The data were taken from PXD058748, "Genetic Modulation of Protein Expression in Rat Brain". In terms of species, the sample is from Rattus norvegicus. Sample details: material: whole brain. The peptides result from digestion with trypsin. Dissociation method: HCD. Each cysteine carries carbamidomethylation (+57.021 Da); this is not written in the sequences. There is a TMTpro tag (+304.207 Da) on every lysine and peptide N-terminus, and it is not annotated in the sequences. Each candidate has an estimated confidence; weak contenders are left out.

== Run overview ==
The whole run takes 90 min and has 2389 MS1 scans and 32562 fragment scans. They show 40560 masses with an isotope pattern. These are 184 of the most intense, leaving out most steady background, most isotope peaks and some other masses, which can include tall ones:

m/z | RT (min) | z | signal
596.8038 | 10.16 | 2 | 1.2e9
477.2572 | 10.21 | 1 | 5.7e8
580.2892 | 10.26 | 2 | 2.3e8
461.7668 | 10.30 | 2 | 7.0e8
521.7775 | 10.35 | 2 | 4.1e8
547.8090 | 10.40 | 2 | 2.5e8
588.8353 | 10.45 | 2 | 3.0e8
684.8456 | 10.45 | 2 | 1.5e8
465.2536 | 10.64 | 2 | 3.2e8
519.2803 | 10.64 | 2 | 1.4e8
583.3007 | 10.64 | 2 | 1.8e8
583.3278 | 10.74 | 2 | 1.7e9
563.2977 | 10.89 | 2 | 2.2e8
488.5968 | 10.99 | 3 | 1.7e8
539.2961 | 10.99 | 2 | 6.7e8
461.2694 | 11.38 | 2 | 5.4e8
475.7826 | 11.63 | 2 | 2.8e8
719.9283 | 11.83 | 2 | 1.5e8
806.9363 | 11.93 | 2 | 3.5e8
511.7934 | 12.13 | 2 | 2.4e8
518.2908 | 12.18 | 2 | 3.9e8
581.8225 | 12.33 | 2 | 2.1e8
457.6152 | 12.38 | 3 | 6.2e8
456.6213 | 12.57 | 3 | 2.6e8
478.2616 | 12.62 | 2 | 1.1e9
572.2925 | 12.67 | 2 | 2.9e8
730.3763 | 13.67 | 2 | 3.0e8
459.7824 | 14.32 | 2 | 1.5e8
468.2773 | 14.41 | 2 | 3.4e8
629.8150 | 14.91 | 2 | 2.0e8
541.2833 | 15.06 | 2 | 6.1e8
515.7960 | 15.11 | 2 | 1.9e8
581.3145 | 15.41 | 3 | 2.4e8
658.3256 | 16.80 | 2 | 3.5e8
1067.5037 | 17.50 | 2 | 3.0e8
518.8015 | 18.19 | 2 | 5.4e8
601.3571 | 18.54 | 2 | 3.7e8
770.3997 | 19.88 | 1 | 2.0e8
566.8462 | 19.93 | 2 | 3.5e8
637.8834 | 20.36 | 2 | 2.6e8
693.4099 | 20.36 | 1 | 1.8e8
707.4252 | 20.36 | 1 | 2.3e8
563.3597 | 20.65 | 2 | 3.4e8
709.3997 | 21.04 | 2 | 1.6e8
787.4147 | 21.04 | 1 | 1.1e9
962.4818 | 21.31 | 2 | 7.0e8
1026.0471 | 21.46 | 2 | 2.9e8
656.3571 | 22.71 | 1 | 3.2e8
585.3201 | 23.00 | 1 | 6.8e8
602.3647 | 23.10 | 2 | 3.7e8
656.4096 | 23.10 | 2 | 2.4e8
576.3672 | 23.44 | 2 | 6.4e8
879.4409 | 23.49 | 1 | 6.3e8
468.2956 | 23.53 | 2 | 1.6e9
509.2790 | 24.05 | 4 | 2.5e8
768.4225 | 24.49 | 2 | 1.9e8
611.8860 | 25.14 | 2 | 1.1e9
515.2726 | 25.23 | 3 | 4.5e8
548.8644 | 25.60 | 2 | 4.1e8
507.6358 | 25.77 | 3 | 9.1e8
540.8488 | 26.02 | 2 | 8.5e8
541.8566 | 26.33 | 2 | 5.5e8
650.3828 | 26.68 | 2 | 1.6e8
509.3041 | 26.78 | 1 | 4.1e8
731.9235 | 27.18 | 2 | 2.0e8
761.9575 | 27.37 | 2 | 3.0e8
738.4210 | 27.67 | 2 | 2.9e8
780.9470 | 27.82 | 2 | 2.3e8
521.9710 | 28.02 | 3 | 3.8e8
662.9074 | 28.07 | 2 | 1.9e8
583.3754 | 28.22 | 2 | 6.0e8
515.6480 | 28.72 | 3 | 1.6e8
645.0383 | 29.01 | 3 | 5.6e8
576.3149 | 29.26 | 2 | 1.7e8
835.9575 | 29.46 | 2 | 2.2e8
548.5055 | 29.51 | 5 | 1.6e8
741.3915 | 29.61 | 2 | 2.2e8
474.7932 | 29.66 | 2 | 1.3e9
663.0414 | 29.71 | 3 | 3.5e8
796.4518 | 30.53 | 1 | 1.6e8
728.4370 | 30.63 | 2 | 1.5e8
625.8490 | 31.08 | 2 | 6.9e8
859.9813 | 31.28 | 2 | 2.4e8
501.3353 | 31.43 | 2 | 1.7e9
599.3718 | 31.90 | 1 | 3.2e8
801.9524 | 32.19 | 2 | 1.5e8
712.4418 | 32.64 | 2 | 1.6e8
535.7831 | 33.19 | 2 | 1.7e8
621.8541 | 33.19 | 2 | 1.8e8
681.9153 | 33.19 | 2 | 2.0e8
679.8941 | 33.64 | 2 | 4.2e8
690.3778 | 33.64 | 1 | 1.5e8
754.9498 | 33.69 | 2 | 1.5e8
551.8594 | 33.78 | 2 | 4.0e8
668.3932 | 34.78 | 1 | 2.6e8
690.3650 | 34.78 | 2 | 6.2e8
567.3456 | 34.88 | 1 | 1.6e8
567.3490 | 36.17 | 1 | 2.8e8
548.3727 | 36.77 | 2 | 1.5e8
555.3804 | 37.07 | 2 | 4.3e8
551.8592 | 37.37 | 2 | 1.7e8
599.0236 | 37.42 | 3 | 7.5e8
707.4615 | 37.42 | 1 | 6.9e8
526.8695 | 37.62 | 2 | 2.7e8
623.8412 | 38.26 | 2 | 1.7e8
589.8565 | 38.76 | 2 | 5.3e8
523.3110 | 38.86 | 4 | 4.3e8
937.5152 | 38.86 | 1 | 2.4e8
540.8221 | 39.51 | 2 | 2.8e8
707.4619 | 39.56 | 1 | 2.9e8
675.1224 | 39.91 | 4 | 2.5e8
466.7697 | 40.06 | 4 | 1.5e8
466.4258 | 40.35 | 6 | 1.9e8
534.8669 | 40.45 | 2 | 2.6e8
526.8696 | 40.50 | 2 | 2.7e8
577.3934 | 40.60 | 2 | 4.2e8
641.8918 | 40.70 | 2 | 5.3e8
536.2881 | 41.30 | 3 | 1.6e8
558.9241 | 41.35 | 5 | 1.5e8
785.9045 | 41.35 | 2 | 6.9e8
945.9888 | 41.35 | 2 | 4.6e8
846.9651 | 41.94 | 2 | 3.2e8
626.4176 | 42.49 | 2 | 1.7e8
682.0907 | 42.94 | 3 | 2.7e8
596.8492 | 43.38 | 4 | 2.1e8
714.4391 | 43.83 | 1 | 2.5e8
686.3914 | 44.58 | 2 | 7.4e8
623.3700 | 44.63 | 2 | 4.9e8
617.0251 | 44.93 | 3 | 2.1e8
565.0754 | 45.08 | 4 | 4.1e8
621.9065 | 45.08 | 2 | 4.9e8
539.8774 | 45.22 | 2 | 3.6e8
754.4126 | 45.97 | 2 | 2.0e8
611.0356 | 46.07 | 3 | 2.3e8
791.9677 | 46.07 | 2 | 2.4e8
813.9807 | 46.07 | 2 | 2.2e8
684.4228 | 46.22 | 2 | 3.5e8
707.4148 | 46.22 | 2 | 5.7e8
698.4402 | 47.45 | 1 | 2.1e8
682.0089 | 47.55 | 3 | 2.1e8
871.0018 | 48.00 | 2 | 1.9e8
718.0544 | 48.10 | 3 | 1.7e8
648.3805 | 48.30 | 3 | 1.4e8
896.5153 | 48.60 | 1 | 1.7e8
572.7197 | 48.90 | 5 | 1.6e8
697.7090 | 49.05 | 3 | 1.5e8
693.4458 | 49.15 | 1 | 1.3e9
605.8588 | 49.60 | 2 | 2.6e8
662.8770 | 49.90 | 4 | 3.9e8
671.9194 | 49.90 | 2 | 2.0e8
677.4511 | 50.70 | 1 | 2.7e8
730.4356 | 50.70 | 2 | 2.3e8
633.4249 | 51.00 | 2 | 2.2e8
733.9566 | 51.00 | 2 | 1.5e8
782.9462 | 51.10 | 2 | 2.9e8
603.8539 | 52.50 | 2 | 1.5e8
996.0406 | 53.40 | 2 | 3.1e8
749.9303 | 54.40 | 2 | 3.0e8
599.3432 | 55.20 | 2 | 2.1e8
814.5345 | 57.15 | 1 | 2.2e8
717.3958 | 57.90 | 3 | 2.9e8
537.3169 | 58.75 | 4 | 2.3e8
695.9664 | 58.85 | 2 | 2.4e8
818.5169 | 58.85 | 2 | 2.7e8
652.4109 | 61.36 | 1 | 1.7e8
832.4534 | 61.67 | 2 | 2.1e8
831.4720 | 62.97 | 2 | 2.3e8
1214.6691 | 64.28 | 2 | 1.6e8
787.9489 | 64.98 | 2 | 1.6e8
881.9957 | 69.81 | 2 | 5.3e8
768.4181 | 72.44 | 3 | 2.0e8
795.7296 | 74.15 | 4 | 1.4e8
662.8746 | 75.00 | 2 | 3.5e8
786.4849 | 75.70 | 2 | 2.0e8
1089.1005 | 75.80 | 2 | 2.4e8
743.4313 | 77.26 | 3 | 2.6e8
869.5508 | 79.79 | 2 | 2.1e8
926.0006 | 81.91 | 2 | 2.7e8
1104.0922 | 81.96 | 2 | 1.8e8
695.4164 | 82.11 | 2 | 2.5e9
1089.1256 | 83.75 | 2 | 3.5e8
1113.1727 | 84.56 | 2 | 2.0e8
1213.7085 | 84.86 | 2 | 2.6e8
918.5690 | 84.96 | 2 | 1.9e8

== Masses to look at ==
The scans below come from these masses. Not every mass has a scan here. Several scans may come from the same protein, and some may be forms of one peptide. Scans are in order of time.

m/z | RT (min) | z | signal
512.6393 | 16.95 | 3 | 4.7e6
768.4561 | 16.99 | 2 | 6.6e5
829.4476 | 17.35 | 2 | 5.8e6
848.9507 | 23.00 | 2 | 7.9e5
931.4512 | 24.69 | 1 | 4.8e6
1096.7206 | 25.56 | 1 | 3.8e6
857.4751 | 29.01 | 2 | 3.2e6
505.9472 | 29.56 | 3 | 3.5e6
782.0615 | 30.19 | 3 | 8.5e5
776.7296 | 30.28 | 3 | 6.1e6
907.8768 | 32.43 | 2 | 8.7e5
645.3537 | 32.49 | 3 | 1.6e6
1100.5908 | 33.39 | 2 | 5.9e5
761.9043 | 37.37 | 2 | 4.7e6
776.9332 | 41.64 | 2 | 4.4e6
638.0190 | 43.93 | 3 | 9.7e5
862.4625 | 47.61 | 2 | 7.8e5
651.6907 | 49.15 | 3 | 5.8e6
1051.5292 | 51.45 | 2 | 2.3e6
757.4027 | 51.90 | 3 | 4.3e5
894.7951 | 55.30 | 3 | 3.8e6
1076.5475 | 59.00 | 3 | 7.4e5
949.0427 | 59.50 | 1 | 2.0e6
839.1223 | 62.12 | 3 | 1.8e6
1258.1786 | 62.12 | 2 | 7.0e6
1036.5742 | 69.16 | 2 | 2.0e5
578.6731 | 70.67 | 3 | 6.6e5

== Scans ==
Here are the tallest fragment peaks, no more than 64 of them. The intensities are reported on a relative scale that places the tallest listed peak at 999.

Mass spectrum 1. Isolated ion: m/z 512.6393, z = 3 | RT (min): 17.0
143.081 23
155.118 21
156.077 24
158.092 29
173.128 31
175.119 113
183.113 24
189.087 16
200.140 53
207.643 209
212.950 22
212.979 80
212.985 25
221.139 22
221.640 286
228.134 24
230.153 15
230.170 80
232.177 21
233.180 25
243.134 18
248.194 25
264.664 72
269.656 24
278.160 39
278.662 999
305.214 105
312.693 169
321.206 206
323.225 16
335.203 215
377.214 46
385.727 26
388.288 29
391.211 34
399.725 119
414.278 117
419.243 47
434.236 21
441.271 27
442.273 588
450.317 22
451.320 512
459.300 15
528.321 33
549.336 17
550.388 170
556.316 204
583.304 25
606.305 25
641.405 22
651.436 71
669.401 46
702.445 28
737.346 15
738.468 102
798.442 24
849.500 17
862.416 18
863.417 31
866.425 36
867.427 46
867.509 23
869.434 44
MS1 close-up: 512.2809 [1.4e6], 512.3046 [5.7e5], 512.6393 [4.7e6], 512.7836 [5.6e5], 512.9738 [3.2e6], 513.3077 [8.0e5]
Matches:
* HNLESTVK, 99%
From: RING-type E3 ubiquitin transferase (Dzip3, D4A1V8)
Fragment matches: y_1 (451.320), y_2 (550.388), y_3 (651.436), y_4 (738.468), y_5 (867.509), b_1 (442.273), b_1^2 (221.640), b_2 (556.316), b_2^2 (278.662), b_3 (669.401), b_3^2 (335.203), b_4 (798.442), b_4^2 (399.725), y_5-H2O (849.500), b_2-H2O^2 (269.656), b_4-NH3^2 (391.211), b_5-H2O^2 (434.236), a_1 (414.278), a_2 (528.321), a_3 (641.405), int(ST) (189.087), int(NL-CO) (200.140), int(NL) (228.134), int(LE) (243.134), intact tag (305.214)

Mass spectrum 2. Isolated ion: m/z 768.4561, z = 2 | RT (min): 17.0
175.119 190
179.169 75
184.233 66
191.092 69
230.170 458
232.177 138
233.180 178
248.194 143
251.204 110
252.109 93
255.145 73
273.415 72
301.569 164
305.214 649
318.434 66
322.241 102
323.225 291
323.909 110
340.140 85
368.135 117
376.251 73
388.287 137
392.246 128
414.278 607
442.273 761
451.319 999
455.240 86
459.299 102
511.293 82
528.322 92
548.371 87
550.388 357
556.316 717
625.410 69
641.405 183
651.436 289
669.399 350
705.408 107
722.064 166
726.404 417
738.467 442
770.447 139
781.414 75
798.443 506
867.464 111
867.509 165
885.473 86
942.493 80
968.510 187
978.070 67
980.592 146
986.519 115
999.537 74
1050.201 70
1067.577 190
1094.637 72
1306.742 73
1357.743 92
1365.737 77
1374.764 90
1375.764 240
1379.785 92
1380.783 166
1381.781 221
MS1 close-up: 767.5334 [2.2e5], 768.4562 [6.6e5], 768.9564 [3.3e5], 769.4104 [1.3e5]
Same neutral mass as scan 1, at another charge and at about the same time. Shared peaks include scan 1's b_2, b_3, b_4, y_1, y_2, y_3, y_4 and y_5.
Matches:
* HNLESTVK, 99%
From: RING-type E3 ubiquitin transferase (Dzip3, D4A1V8)
Fragment matches: y_1 (451.319), y_2 (550.388), y_3 (651.436), y_4 (738.467), y_5 (867.509), y_6 (980.592), y_7 (1094.637), b_1 (442.273), b_2 (556.316), b_3 (669.399), b_4 (798.443), b_5 (885.473), b_6 (986.519), b_4-NH3 (781.414), b_5-H2O (867.464), b_6-H2O (968.510), b_7-H2O (1067.577), a_1 (414.278), a_2 (528.322), a_3 (641.405), a_4 (770.447), intact tag (305.214)

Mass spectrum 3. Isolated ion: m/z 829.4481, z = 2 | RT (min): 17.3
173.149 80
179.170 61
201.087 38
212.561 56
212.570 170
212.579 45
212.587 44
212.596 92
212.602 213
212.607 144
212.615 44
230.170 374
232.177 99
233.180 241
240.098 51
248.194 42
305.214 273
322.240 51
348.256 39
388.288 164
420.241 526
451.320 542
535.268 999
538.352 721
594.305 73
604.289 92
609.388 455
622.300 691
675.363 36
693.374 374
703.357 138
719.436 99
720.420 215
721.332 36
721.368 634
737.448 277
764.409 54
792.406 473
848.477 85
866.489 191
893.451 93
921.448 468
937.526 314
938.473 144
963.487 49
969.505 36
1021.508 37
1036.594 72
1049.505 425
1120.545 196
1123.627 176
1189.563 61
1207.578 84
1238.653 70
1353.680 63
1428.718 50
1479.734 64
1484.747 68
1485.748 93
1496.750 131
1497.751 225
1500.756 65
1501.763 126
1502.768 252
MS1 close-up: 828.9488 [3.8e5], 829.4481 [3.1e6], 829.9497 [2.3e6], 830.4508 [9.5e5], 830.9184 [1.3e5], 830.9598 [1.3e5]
Matches:
* DDSVAEQASK, 99%
From: NAC alpha domain containing (Nacad, A0ABK0L8A8)
Fragment matches: y_1 (451.320), y_2 (538.352), y_3 (609.388), y_4 (737.448), y_5 (866.489), y_6 (937.526), y_7 (1036.594), y_8 (1123.627), y_9 (1238.653), b_1 (420.241), b_2 (535.268), b_3 (622.300), b_4 (721.368), b_5 (792.406), b_6 (921.448), b_7 (1049.505), b_8 (1120.545), b_9 (1207.578), y_4-H2O (719.436), y_4-NH3 (720.420), y_5-H2O (848.477), b_3-H2O (604.289), b_4-H2O (703.357), b_9-H2O (1189.563), a_3 (594.305), a_4 (693.374), a_5 (764.409), a_6 (893.451), a_7 (1021.508), int(AE) (201.087), intact tag (305.214)

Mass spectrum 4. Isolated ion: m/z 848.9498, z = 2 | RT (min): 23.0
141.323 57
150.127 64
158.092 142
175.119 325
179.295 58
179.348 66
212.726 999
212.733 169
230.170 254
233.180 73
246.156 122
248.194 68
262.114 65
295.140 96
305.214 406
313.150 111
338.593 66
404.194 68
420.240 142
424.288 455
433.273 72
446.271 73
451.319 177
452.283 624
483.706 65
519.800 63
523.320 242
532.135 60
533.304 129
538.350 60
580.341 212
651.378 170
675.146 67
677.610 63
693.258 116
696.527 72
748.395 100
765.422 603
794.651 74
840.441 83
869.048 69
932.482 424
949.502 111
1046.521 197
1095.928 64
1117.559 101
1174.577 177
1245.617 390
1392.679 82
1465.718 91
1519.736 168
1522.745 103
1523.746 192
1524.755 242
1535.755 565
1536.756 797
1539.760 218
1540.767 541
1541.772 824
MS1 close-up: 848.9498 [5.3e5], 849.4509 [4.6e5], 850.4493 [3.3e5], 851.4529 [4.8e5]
Matches:
* FAGANPSQSSTVAR, 99%
From: Interleukin-1 receptor-associated kinase 1 (Irak1, A0A0G2JYX9)
Fragment matches: y_1 (175.119), y_2 (246.156), y_4 (446.271), y_5 (533.304), y_7 (748.395), y_9 (932.482), y_10 (1046.521), y_11 (1117.559), y_12 (1174.577), y_13 (1245.617), b_1 (452.283), b_2 (523.320), b_3 (580.341), b_4 (651.378), b_5 (765.422), b_7 (949.502), y_1-NH3 (158.092), a_1 (424.288), prec-NH3^2 (840.441), int(PSQ-H2O) (295.140), int(PSQ) (313.150), intact tag (305.214)

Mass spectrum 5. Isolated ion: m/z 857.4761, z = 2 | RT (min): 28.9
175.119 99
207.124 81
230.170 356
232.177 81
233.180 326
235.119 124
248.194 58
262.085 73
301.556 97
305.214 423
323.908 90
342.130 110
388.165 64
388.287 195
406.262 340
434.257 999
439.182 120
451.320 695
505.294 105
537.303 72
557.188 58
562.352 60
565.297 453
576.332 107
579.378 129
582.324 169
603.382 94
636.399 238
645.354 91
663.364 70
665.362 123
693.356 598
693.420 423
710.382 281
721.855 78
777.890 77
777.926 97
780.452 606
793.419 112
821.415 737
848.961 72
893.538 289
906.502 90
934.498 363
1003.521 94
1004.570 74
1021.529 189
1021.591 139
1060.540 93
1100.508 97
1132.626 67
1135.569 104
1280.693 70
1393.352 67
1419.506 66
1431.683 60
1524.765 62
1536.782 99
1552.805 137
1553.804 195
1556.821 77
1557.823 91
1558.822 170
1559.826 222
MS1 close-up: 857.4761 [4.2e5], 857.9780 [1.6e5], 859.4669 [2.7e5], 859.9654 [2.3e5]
Matches:
* EMQQLSGGQK, 99%
From: Structural maintenance of chromosomes protein 3 (Smc3, P97690)
Fragment matches: y_1 (451.320), y_2 (579.378), y_3 (636.399), y_4 (693.420), y_5 (780.452), y_6 (893.538), y_7 (1021.591), y_9 (1280.693), b_1 (434.257), b_2 (565.297), b_3 (693.356), b_4 (821.415), b_5 (934.498), b_6 (1021.529), b_8 (1135.569), y_2-NH3 (562.352), y_7-NH3 (1004.570), y_8-NH3 (1132.626), b_6-H2O (1003.521), b_7-H2O (1060.540), a_1 (406.262), a_2 (537.303), a_3 (665.362), a_4 (793.419), a_5 (906.502), prec-NH3^2 (848.961), int(MQQ) (388.165), intact tag (305.214)

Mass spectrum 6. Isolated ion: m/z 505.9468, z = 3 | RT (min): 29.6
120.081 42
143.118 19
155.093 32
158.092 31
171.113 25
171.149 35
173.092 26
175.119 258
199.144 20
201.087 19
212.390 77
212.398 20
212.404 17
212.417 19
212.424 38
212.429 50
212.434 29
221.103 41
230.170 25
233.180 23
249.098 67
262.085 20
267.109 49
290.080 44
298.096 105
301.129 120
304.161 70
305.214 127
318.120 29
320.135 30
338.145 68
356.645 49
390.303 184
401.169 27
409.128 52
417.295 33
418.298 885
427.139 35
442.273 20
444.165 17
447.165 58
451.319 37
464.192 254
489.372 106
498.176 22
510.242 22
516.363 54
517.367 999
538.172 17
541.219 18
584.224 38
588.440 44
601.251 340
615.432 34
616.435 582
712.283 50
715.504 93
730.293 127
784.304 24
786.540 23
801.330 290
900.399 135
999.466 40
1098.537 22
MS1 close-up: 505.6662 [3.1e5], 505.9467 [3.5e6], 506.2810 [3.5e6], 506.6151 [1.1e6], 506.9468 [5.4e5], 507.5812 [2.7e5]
Matches:
* LVVVAEHCER, 99%
From: TBC1 domain containing kinase (Tbck, A0ABK0M685)
Fragment matches: y_1 (175.119), y_2 (304.161), y_3 (464.192), y_4 (601.251), y_4^2 (301.129), y_5 (730.293), y_6 (801.330), y_6^2 (401.169), y_7 (900.399), y_8 (999.466), y_9 (1098.537), b_1 (418.298), b_2 (517.367), b_3 (616.435), b_4 (715.504), b_5 (786.540), y_1-NH3 (158.092), y_3-NH3 (447.165), y_4-NH3 (584.224), y_5-H2O (712.283), y_5-H2O^2 (356.645), y_6-NH3 (784.304), a_1 (390.303), a_2 (489.372), a_3 (588.440), int(VA-CO) (143.118), int(VA) (171.113), int(VV-CO) (171.149), int(AE-CO) (173.092), int(VV) (199.144), int(AE) (201.087), int(EH-H2O) (249.098), int(CE-CO) (262.085), int(EH) (267.109), int(CE) (290.080), int(HC) (298.096), int(AEH-H2O) (320.135), int(AEH) (338.145), int(EHC-H2O) (409.128), int(EHC) (427.139), int(AEHC) (498.176), intact tag (305.214)

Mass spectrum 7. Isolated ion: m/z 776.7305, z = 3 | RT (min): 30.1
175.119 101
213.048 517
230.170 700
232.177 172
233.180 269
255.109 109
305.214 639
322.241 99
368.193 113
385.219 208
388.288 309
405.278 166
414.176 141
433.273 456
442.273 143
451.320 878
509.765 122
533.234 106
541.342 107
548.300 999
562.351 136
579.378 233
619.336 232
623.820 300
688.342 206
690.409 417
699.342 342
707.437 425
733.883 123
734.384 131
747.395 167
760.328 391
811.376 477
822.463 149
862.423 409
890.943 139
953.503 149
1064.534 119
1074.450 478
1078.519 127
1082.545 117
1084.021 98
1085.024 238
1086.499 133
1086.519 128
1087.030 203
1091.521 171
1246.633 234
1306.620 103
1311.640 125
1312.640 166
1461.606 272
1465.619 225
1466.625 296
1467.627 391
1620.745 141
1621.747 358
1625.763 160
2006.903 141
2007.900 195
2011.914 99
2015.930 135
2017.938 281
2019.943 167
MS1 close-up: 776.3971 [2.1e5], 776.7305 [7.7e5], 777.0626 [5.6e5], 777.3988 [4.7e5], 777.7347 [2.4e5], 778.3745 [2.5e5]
Matches:
* QDAQDRLDEMDQQK, 99%
From: Epidermal growth factor receptor substrate 15-like 1 (Eps15l1, A0A8I6A726)
Fragment matches: y_1 (451.320), y_2 (579.378), y_3 (707.437), y_4 (822.463), y_5 (953.503), y_6 (1082.545), y_9^2 (733.883), y_12^2 (890.943), b_1 (433.273), b_2 (548.300), b_3 (619.336), b_4 (747.395), b_5 (862.423), b_6^2 (509.765), b_8 (1246.633), b_8^2 (623.820), b_9^2 (688.342), b_11 (1621.747), b_11^2 (811.376), y_2-NH3 (562.351), y_3-NH3 (690.409), y_6-H2O (1064.534), a_1 (405.278), int(DRL) (385.219), intact tag (305.214), y_9^2 isotope (734.384)

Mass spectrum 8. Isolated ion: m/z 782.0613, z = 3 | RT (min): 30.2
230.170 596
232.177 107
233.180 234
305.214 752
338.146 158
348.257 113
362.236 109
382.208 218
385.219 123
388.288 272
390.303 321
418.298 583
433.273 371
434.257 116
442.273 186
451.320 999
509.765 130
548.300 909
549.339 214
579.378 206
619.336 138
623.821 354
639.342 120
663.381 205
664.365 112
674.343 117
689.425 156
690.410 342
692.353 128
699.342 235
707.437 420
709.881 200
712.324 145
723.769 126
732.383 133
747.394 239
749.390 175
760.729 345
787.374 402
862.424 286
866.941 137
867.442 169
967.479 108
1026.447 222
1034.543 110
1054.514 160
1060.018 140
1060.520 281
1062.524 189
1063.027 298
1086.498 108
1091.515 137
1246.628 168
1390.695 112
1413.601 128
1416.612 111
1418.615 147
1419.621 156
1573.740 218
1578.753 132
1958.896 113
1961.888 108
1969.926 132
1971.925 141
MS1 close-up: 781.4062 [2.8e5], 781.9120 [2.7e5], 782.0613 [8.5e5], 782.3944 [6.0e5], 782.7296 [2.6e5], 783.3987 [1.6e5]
Compared with scan 7, this peptide measures about 15.99 Da heavier. Recurring here: scan 7's b_4, b_5, b_6^2, b_8, b_8^2, y_1, y_2 and y_3.
Matches:
* QDAQDRLDEM[Oxidation]DQQK, 99%
From: Epidermal growth factor receptor substrate 15-like 1 (Eps15l1, A0A8I6A726)
Fragment matches: y_1 (451.320), y_2 (579.378), y_3 (707.437), b_1 (433.273), b_2 (548.300), b_3 (619.336), b_4 (747.394), b_5 (862.424), b_6^2 (509.765), b_8 (1246.628), b_8^2 (623.821), y_3-H2O (689.425), y_3-NH3 (690.410), y_6-CH4SO (1034.543), b_11-CH4SO (1573.740), prec-CH4SO^3 (760.729), int(DRL) (385.219), intact tag (305.214)

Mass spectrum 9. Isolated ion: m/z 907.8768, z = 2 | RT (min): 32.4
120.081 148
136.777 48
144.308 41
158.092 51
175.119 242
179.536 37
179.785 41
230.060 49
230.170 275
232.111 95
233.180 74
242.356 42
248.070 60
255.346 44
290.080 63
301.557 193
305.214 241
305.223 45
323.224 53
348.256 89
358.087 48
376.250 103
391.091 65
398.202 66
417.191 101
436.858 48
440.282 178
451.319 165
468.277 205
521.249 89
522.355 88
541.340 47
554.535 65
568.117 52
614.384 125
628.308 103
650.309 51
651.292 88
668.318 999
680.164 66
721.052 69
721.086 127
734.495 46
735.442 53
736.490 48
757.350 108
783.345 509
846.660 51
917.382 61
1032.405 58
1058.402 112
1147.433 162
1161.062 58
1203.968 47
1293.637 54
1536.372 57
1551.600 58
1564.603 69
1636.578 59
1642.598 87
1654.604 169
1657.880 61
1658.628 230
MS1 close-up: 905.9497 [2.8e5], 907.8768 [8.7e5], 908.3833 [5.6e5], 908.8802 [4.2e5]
Matches:
* YCECDDFSCVR, 99%
From: Integrin beta-3 (Itgb3, Q8R2H2)
Fragment matches: y_1 (175.119), y_4 (521.249), y_5 (668.318), y_6 (783.345), y_8 (1058.402), b_1 (468.277), b_2 (628.308), b_3 (757.350), b_4 (917.382), b_5 (1032.405), b_6 (1147.433), y_1-NH3 (158.092), y_3-NH3 (417.191), y_5-H2O (650.309), y_5-NH3 (651.292), a_1 (440.282), int(SC-H2O) (230.060), int(SC) (248.070), int(CE) (290.080), int(CDD) (391.091), imm F (120.081), intact tag (305.214)

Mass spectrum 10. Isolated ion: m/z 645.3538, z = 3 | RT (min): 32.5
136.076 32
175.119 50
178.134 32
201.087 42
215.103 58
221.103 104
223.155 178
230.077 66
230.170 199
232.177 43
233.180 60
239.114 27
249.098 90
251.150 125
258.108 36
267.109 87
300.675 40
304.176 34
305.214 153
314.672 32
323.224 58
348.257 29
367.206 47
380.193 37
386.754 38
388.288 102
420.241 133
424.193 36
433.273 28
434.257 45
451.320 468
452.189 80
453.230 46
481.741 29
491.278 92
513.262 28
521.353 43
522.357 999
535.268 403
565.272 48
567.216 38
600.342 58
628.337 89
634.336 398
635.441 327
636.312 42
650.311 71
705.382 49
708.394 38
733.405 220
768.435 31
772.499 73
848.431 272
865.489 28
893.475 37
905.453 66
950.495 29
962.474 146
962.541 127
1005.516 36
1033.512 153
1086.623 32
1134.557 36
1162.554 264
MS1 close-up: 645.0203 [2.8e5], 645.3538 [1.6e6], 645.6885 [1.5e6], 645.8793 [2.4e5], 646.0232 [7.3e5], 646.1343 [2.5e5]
Matches:
* DDVVDGGAEHIAK, 99%
From: Lipoyl synthase, mitochondrial (Lias, Q5XIH4)
Fragment matches: y_1 (451.320), y_2 (522.357), y_3 (635.441), y_4 (772.499), y_4^2 (386.754), y_8 (1086.623), b_1 (420.241), b_2 (535.268), b_3 (634.336), b_4 (733.405), b_5 (848.431), b_6 (905.453), b_7 (962.474), b_8 (1033.512), b_9 (1162.554), b_10^2 (650.311), a_8 (1005.516), a_9 (1134.557), int(AE) (201.087), int(DV) (215.103), int(HI-CO) (223.155), int(DGG) (230.077), int(EH-CO) (239.114), int(EH-H2O) (249.098), int(HI) (251.150), int(GAE) (258.108), int(EH) (267.109), int(EHI) (380.193), intact tag (305.214)
Likely co-fragmented peptide: AGSAGGPSPGGGAPWHLR (3+, m/z 646.01): y_1 (175.119), b_2 (433.273), b_6 (705.382), y_5 (708.394), y_8 (893.475), y_9 (950.495)

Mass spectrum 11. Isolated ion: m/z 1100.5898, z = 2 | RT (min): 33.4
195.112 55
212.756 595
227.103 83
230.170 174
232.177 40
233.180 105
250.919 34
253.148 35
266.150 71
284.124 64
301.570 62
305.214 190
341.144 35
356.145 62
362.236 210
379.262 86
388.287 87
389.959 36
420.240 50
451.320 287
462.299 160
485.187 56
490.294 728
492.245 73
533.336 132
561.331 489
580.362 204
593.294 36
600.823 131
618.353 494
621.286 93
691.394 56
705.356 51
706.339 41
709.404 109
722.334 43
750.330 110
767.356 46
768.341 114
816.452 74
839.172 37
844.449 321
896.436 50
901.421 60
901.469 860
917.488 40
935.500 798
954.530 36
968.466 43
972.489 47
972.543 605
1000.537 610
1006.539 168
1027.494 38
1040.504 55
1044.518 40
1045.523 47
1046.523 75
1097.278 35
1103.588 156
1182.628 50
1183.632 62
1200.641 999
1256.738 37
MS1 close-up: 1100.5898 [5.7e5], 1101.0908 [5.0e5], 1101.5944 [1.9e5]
Matches:
* GQAGPEGVPPAPEEEK, 99%
From: Hypoxia up-regulated protein 1 (Hyou1, Q63617)
Fragment matches: y_1 (451.320), y_2 (580.362), y_3 (709.404), y_5 (935.500), y_6 (1006.539), y_7 (1103.588), y_8 (1200.641), y_8^2 (600.823), b_1 (362.236), b_2 (490.294), b_3 (561.331), b_4 (618.353), b_6 (844.449), b_7 (901.469), b_8 (1000.537), y_3-H2O (691.394), y_5-H2O (917.488), y_8-H2O (1182.628), a_2 (462.299), a_3 (533.336), a_6 (816.452), a_8 (972.543), int(PP) (195.112), int(PE) (227.103), int(PPA) (266.150), int(GPE) (284.124), int(GPEG) (341.144), int(PEE) (356.145), int(PEEE) (485.187), int(PPAPE) (492.245), int(PPAPEE) (621.286), intact tag (305.214), y_8-H2O isotope (1183.632)

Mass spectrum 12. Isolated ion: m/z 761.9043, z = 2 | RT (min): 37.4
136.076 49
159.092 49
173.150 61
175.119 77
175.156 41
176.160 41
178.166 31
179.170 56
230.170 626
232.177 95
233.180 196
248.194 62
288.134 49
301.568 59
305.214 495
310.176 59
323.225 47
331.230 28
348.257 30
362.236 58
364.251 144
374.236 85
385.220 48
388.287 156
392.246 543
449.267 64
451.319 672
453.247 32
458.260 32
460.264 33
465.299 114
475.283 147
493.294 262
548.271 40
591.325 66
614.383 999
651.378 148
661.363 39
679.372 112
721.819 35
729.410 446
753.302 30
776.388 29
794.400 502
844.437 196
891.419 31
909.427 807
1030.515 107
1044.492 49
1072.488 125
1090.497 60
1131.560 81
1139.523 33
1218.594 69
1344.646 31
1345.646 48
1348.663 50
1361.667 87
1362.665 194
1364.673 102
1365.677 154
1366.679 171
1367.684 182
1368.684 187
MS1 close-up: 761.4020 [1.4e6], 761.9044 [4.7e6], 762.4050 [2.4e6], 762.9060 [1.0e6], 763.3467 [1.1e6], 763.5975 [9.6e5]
Matches:
* STWDDYK, 99%
From: Lipoyl synthase, mitochondrial (Lias, Q5XIH4)
Fragment matches: y_1 (451.319), y_2 (614.383), y_3 (729.410), y_4 (844.437), y_5 (1030.515), y_6 (1131.560), b_1 (392.246), b_2 (493.294), b_3 (679.372), b_4 (794.400), b_5 (909.427), b_6 (1072.488), b_2-H2O (475.283), b_3-H2O (661.363), b_4-H2O (776.388), b_5-H2O (891.419), a_1 (364.251), a_2 (465.299), a_3 (651.378), a_6 (1044.492), int(TW) (288.134), imm Y (136.076), imm W (159.092), intact tag (305.214)

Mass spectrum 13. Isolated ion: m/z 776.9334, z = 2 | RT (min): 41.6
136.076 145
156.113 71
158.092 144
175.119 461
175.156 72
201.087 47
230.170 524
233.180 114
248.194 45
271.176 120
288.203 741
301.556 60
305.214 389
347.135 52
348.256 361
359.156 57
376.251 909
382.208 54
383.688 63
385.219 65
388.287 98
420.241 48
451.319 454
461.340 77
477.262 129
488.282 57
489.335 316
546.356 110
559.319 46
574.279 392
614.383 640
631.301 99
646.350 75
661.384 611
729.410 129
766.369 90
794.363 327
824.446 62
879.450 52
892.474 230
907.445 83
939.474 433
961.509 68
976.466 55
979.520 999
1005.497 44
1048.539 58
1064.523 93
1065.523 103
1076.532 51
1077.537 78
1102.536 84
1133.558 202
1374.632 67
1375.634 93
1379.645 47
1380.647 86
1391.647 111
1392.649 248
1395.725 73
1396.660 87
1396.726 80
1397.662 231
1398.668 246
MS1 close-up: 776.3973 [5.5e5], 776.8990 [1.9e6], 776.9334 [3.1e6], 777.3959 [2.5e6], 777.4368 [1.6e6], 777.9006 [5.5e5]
Matches:
* ALGDYDYK, 90%
From: Protein phosphatase 1B (Ppm1b, P35815)
Fragment matches: y_1 (451.319), y_2 (614.383), y_3 (729.410), y_4 (892.474), y_6 (1064.523), b_1 (376.251), b_2 (489.335), b_3 (546.356), b_4 (661.384), b_5 (824.446), b_6 (939.474), b_7 (1102.536), a_1 (348.256), a_2 (461.340), imm Y (136.076), intact tag (305.214), y_6 isotope (1065.523)

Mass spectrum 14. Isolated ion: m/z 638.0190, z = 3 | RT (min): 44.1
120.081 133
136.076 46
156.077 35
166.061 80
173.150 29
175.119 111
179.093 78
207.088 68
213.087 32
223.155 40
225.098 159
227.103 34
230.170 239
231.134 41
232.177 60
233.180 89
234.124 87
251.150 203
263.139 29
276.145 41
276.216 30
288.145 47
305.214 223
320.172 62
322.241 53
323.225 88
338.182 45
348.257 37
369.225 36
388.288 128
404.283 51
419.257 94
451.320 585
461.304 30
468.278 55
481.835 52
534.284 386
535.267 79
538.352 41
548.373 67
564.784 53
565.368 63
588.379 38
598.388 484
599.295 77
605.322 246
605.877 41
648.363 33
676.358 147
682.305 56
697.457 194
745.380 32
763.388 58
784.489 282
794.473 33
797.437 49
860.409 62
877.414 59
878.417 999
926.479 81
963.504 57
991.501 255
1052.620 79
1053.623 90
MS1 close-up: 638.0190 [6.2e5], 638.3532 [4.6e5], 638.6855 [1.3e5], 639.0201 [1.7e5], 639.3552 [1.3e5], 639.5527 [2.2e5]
Matches:
* NDAASDIHSVFK, 99%
From: CST complex subunit STN1 (Stn1, Q6AYD2)
Fragment matches: y_1 (451.320), y_2 (598.388), y_3 (697.457), y_4 (784.489), b_1 (419.257), b_2 (534.284), b_3 (605.322), b_4 (676.358), b_5 (763.388), b_6 (878.417), b_7 (991.501), b_8^2 (564.784), b_5-H2O (745.380), b_6-H2O (860.409), b_9-H2O^2 (599.295), a_4 (648.363), a_7 (963.504), int(HS-H2O) (207.088), int(IH-CO) (223.155), int(HS) (225.098), int(IH) (251.150), int(IHS-H2O) (320.172), int(IHS) (338.182), imm F (120.081), intact tag (305.214)

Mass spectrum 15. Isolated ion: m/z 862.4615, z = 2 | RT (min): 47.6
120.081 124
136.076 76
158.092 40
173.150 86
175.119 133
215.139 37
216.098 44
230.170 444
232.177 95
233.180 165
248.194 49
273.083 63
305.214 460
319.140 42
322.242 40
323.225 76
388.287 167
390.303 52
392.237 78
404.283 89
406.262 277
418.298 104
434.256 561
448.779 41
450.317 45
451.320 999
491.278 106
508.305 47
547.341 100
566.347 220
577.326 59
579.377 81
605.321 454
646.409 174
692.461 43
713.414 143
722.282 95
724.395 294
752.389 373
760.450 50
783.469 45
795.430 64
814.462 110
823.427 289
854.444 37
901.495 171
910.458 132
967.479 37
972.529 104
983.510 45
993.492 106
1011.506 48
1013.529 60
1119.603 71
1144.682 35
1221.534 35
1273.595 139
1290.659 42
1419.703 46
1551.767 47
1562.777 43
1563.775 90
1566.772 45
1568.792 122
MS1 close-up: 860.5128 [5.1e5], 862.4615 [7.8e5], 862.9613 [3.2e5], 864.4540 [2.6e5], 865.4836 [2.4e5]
Matches:
* EGNFASTFDK, 99%
From: Protein Z-dependent protease inhibitor (Serpina10, Q62975)
Fragment matches: y_1 (451.320), y_2 (566.347), y_3 (713.414), y_4 (814.462), y_5 (901.495), y_6 (972.529), y_7 (1119.603), y_9 (1290.659), b_1 (434.256), b_2 (491.278), b_3 (605.321), b_4 (752.389), b_5 (823.427), b_6 (910.458), b_7 (1011.506), b_9 (1273.595), b_7-H2O (993.492), a_1 (406.262), a_3 (577.326), a_4 (724.395), a_5 (795.430), a_7 (983.510), int(GNF) (319.140), imm F (120.081), intact tag (305.214)

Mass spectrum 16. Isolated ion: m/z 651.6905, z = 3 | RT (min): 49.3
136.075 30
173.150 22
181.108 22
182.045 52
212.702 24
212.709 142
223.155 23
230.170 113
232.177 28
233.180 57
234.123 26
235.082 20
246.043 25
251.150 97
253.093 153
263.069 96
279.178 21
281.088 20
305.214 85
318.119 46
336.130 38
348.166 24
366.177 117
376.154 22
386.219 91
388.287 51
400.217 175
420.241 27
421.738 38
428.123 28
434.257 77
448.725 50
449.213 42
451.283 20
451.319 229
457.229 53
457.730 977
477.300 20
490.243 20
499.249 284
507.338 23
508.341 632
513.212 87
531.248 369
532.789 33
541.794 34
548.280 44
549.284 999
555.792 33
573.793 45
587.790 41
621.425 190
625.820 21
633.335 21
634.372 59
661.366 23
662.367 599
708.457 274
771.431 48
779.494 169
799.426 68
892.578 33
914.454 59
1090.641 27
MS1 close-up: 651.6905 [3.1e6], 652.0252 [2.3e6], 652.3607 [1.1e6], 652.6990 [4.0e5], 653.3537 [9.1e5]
Matches:
* EDLHDM[Oxidation]LASLGK, 99%
From: Myosin regulatory light chain 12B (Myl12b, P18666) (or a close relative)
Fragment matches: y_1 (451.319), y_2 (508.341), y_3 (621.425), y_4 (708.457), y_5 (779.494), y_6 (892.578), b_1 (434.257), b_2 (549.284), b_3 (662.367), b_4 (799.426), b_4^2 (400.217), b_5 (914.454), b_5^2 (457.730), b_6^2 (531.248), b_7^2 (587.790), y_8-CH4SO (1090.641), b_5-H2O^2 (448.725), a_3 (634.372), a_4 (771.431), int(LH-CO) (223.155), int(LH) (251.150), int(HD) (253.093), int(DM[Oxidation]) (263.069), int(DLH) (366.177), int(DM[Oxidation]L) (376.154), int(LHDM[Oxidation]) (513.212), intact tag (305.214)

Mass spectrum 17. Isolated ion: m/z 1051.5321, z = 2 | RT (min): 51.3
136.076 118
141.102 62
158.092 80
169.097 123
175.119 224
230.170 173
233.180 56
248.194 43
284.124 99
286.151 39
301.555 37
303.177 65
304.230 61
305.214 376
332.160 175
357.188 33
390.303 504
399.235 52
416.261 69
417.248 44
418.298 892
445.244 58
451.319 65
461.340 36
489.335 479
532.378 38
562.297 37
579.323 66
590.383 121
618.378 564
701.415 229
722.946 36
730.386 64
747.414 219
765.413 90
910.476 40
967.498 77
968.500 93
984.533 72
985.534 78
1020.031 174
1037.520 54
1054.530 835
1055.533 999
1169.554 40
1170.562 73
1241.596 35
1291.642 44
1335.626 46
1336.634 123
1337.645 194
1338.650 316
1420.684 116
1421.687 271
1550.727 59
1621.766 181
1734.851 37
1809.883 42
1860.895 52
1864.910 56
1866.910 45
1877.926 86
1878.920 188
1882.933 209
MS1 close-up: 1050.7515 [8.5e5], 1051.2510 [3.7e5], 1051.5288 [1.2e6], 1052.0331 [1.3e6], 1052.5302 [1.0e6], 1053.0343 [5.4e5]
Matches:
* LAEM[Oxidation]PADSGYPAYLGAR, 99%
From: V-type proton ATPase catalytic subunit A (Atp6v1a, A0A1W2Q641)
Fragment matches: y_1 (175.119), y_3 (303.177), y_4 (416.261), y_5 (579.323), y_7 (747.414), y_8 (910.476), y_9 (967.498), y_10 (1054.530), y_11 (1169.554), y_13 (1337.645), b_1 (418.298), b_2 (489.335), b_3 (618.378), b_4 (765.413), y_1-NH3 (158.092), y_3-NH3 (286.151), y_4-NH3 (399.235), y_5-NH3 (562.297), y_7-NH3 (730.386), y_14-CH4SO (1420.684), b_4-CH4SO (701.415), b_7-CH4SO (984.533), b_10-CH4SO (1291.642), a_1 (390.303), a_2 (461.340), a_3 (590.383), int(PA-CO) (141.102), int(PA) (169.097), int(PAD) (284.124), int(YPA) (332.160), int(PAYL) (445.244), imm Y (136.076), intact tag (305.214), y_9 isotope (968.500), b_7-CH4SO isotope (985.534), y_10 isotope (1055.533), y_13 isotope (1338.650)

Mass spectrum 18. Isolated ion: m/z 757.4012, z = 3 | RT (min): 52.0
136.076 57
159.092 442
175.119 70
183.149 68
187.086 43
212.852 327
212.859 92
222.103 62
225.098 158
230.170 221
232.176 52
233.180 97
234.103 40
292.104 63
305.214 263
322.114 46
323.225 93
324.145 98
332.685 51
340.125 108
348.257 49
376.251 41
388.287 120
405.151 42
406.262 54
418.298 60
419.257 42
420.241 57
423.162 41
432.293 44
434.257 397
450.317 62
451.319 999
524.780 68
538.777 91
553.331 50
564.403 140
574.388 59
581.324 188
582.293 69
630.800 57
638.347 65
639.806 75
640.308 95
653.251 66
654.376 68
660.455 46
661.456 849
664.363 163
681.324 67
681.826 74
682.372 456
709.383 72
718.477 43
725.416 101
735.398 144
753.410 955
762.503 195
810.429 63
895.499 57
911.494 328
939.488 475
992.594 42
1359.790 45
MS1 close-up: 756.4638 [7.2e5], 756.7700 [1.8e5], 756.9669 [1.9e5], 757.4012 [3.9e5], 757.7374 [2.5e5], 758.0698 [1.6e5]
Matches:
* EFTAWHSDTETPLK, 99%
From: Tripartite motif-containing 16 (Fbxw10, A0ABK0KW71)
Fragment matches: y_1 (451.319), y_2 (564.403), y_3 (661.456), y_4 (762.503), y_6 (992.594), b_1 (434.257), b_2 (581.324), b_3 (682.372), b_4 (753.410), b_5 (939.488), b_6^2 (538.777), b_7^2 (582.293), b_8^2 (639.806), b_3-H2O (664.363), b_4-H2O (735.398), b_8-H2O^2 (630.800), b_9-H2O^2 (681.324), a_1 (406.262), a_2 (553.331), a_3 (654.376), a_4 (725.416), a_5 (911.494), int(HS) (225.098), int(HSD-H2O) (322.114), int(WH) (324.145), int(HSD) (340.125), imm W (159.092), intact tag (305.214), b_8^2 isotope (640.308), b_9-H2O^2 isotope (681.826)

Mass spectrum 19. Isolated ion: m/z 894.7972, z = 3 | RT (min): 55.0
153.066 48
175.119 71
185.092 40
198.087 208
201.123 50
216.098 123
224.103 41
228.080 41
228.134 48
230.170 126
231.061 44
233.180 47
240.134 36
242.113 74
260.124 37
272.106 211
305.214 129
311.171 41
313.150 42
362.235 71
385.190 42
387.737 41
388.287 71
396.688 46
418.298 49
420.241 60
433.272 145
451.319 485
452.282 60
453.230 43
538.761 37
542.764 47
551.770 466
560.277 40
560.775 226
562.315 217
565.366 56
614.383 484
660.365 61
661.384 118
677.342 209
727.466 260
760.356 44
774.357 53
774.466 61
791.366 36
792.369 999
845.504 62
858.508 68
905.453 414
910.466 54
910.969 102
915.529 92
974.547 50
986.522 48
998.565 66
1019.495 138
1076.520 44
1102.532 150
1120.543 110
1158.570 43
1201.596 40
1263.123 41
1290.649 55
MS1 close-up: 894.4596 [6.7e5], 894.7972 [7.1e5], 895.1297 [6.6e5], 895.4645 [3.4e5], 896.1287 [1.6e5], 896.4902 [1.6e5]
Matches:
* GAEDDLNTVAAGTM[Oxidation]TGMLYK, 90%
From: Mitochondrial import inner membrane translocase subunit TIM23 (Timm23-ps8, A0A8I6AW24)
Fragment matches: y_1 (451.319), y_2 (614.383), y_3 (727.466), y_4 (858.508), y_5 (915.529), b_1 (362.235), b_2 (433.272), b_3 (562.315), b_4 (677.342), b_5 (792.369), b_6 (905.453), b_7 (1019.495), b_8 (1120.543), b_10 (1290.649), y_6-H2O (998.565), b_5-H2O (774.357), b_8-H2O (1102.532), b_9-H2O (1201.596), int(NT-H2O) (198.087), int(TV) (201.123), int(NT) (216.098), int(LN) (228.134), int(DD) (231.061), intact tag (305.214)

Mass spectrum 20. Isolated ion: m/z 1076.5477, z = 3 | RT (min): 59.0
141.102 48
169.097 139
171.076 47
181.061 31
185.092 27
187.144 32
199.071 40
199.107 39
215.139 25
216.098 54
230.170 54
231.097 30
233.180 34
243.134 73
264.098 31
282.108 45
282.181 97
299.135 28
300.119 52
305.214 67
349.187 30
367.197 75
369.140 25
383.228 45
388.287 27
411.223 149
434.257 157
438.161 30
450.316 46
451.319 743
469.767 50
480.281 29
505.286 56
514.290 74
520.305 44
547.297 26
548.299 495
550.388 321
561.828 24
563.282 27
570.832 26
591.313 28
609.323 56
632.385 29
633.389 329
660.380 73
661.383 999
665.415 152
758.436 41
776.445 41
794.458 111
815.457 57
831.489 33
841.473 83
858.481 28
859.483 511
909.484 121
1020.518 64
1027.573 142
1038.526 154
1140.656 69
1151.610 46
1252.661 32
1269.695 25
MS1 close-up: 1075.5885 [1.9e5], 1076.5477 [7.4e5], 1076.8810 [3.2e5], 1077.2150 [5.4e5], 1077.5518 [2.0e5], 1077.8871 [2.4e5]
Matches:
* ENIPTPALESTESSNTTIEDEDVK, 99%
From: Isoform Delta 4 of Calcium/calmodulin-dependent protein kinase type II subunit delta (Camk2d, P15791-4)
Fragment matches: y_1 (451.319), y_2 (550.388), y_3 (665.415), y_4 (794.458), y_5 (909.484), y_6 (1038.526), y_7 (1151.610), y_8 (1252.661), b_1 (434.257), b_2 (548.299), b_3 (661.383), b_4 (758.436), b_5 (859.483), b_7 (1027.573), b_8 (1140.656), b_9 (1269.695), y_4-H2O (776.445), y_6-H2O (1020.518), b_5-H2O (841.473), a_2 (520.305), a_3 (633.389), a_5 (831.489), int(PA-CO) (141.102), int(PA) (169.097), int(TI-CO) (187.144), int(PT) (199.107), int(TI) (215.139), int(NT) (216.098), int(TE) (231.097), int(LE) (243.134), int(PAL) (282.181), int(PTPA) (367.197), int(TPAL) (383.228), int(PALE) (411.223), int(PTPAL) (480.281), int(PTPALE) (609.323), intact tag (305.214)

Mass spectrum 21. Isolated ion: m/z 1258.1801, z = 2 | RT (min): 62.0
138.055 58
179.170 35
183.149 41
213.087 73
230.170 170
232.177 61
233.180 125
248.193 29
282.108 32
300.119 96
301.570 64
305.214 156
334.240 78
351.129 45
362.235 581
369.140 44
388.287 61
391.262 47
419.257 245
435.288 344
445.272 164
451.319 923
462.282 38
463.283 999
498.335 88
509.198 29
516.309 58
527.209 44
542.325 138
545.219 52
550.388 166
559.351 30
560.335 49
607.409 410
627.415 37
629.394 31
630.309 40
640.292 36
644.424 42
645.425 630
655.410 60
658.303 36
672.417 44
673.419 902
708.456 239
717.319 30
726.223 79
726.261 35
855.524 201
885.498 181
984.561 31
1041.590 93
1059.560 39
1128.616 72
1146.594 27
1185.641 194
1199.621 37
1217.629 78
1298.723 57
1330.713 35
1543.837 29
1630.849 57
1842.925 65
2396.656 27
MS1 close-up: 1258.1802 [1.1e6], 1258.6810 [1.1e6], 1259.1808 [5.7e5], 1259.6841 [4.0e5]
Matches:
* GTPIPDSSSALGSGEFTGVK, 99%
From: Epidermal growth factor receptor substrate 15-like 1 (Eps15l1, A0A8I6A726)
Fragment matches: y_1 (451.319), y_2 (550.388), y_3 (607.409), y_4 (708.456), y_5 (855.524), y_6 (984.561), y_7 (1041.590), y_8 (1128.616), y_9 (1185.641), y_10 (1298.723), y_13 (1543.837), y_14 (1630.849), y_16 (1842.925), b_1 (362.235), b_2 (463.283), b_3 (560.335), b_4 (673.419), b_6 (885.498), b_8 (1059.560), b_9 (1146.594), b_10 (1217.629), b_11 (1330.713), b_2-H2O (445.272), b_3-H2O (542.325), b_4-H2O (655.410), b_10-H2O (1199.621), a_1 (334.240), a_2 (435.288), a_4 (645.425), int(PD) (213.087), int(PDS-H2O) (282.108), int(PDS) (300.119), int(PDSSSA) (545.219), intact tag (305.214)

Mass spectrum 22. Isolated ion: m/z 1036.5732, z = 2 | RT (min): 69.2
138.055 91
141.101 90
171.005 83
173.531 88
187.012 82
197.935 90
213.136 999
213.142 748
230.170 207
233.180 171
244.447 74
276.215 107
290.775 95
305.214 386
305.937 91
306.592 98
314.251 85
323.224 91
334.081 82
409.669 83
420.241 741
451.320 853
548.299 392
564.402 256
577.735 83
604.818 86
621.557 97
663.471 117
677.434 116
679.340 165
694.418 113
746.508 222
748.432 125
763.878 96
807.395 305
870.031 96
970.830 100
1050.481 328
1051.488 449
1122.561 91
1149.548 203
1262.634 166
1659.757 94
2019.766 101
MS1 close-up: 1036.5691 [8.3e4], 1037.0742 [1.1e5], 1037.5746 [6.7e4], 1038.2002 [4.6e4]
Matches:
* DQMQQDVIM[Oxidation]VLK, 99%
From: Neurobeachin (Nbea, A0A8I6AB61)
Fragment matches: y_1 (451.320), y_2 (564.402), y_3 (663.471), b_1 (420.241), b_2 (548.299), b_3 (679.340), b_4 (807.395), b_6 (1050.481), b_7 (1149.548), b_8 (1262.634), y_4-CH4SO (746.508), intact tag (305.214)

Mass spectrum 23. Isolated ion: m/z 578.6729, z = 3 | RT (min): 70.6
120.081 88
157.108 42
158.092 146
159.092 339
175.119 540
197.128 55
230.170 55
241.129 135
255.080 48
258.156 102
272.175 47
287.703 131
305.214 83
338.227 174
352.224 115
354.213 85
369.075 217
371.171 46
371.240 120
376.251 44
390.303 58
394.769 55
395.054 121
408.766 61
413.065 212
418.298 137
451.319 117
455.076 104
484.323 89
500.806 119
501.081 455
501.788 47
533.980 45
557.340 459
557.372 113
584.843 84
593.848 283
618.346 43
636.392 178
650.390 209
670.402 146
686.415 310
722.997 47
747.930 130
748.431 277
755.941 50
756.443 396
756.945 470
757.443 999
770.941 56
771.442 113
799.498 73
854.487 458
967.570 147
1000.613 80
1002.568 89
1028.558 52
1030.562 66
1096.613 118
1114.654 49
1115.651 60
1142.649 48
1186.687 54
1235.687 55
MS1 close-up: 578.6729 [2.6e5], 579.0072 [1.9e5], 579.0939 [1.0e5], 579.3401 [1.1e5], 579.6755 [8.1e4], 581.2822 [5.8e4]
Matches:
* LRELPSWILM[Oxidation]R, 99%
From: ATP synthase F(0) complex subunit f, mitochondrial (Atp5mf, D3ZAF6)
Fragment matches: y_1 (175.119), b_1 (418.298), b_2^2 (287.703), b_3^2 (352.224), b_4^2 (408.766), b_6 (1000.613), b_6^2 (500.806), b_7 (1186.687), b_7^2 (593.848), b_8^2 (650.390), y_1-H2O (157.108), y_1-NH3 (158.092), y_2-CH4SO (258.156), y_3-CH4SO (371.240), y_4-CH4SO (484.323), y_5-CH4SO (670.402), y_7-CH4SO (854.487), y_8-CH4SO (967.570), y_9-CH4SO (1096.613), b_2-NH3 (557.372), b_3-NH3 (686.415), b_4-NH3 (799.498), b_7-H2O^2 (584.843), b_10-H2O^2 (771.442), a_1 (390.303), prec-CH4SO^3 (557.340), int(PSW) (371.171), imm W (159.092), intact tag (305.214)

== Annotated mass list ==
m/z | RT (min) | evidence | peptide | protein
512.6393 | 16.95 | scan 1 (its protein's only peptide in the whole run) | HNLESTVK | Dzip3 (rests on one peptide)
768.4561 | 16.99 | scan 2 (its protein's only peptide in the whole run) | HNLESTVK | Dzip3 (rests on one peptide)
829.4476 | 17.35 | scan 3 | DDSVAEQASK | Nacad
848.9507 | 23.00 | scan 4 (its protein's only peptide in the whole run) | FAGANPSQSSTVAR | Irak1 (rests on one peptide)
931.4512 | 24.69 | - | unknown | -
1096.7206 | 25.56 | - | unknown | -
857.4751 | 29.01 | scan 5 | EMQQLSGGQK | Smc3
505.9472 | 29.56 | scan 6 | LVVVAEHCER | Tbck
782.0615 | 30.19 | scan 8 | QDAQDRLDEM[Oxidation]DQQK | Eps15l1
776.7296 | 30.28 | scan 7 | QDAQDRLDEMDQQK | Eps15l1
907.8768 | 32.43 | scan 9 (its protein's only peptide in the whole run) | YCECDDFSCVR | Itgb3 (rests on one peptide)
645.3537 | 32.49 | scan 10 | DDVVDGGAEHIAK | Lias
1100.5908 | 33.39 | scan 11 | GQAGPEGVPPAPEEEK | Hyou1
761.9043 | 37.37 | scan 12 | STWDDYK | Lias
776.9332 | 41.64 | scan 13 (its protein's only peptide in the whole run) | ALGDYDYK | Ppm1b (rests on one peptide)
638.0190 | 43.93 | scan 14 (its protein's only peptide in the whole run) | NDAASDIHSVFK | Stn1 (rests on one peptide)
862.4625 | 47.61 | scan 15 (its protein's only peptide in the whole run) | EGNFASTFDK | Serpina10 (rests on one peptide)
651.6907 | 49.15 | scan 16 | EDLHDM[Oxidation]LASLGK | Myl12b (or a close relative)
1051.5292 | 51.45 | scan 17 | LAEM[Oxidation]PADSGYPAYLGAR | Atp6v1a
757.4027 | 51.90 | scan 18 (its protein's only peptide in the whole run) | EFTAWHSDTETPLK | Fbxw10 (rests on one peptide)
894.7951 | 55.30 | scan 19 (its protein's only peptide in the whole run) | GAEDDLNTVAAGTM[Oxidation]TGMLYK | Timm23-ps8 (rests on one peptide)
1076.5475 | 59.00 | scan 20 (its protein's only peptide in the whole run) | ENIPTPALESTESSNTTIEDEDVK | Camk2d (rests on one peptide)
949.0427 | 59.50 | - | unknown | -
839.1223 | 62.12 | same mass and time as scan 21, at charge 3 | GTPIPDSSSALGSGEFTGVK | Eps15l1
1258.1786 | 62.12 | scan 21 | GTPIPDSSSALGSGEFTGVK | Eps15l1
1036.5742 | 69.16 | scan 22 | DQMQQDVIM[Oxidation]VLK | Nbea
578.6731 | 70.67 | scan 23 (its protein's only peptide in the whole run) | LRELPSWILM[Oxidation]R | Atp5mf (rests on one peptide)

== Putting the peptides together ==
- Scans 7, 8 and 21: 2 peptides of Epidermal growth factor receptor substrate 15-like 1 (Eps15l1, A0A8I6A726). These scans cover residues 365-384 and 443-456 of its 925 residues.
- Scans 10 and 12: 2 peptides of Lipoyl synthase, mitochondrial (Lias, Q5XIH4). These scans cover residues 56-62 and 182-194 of its 373 residues.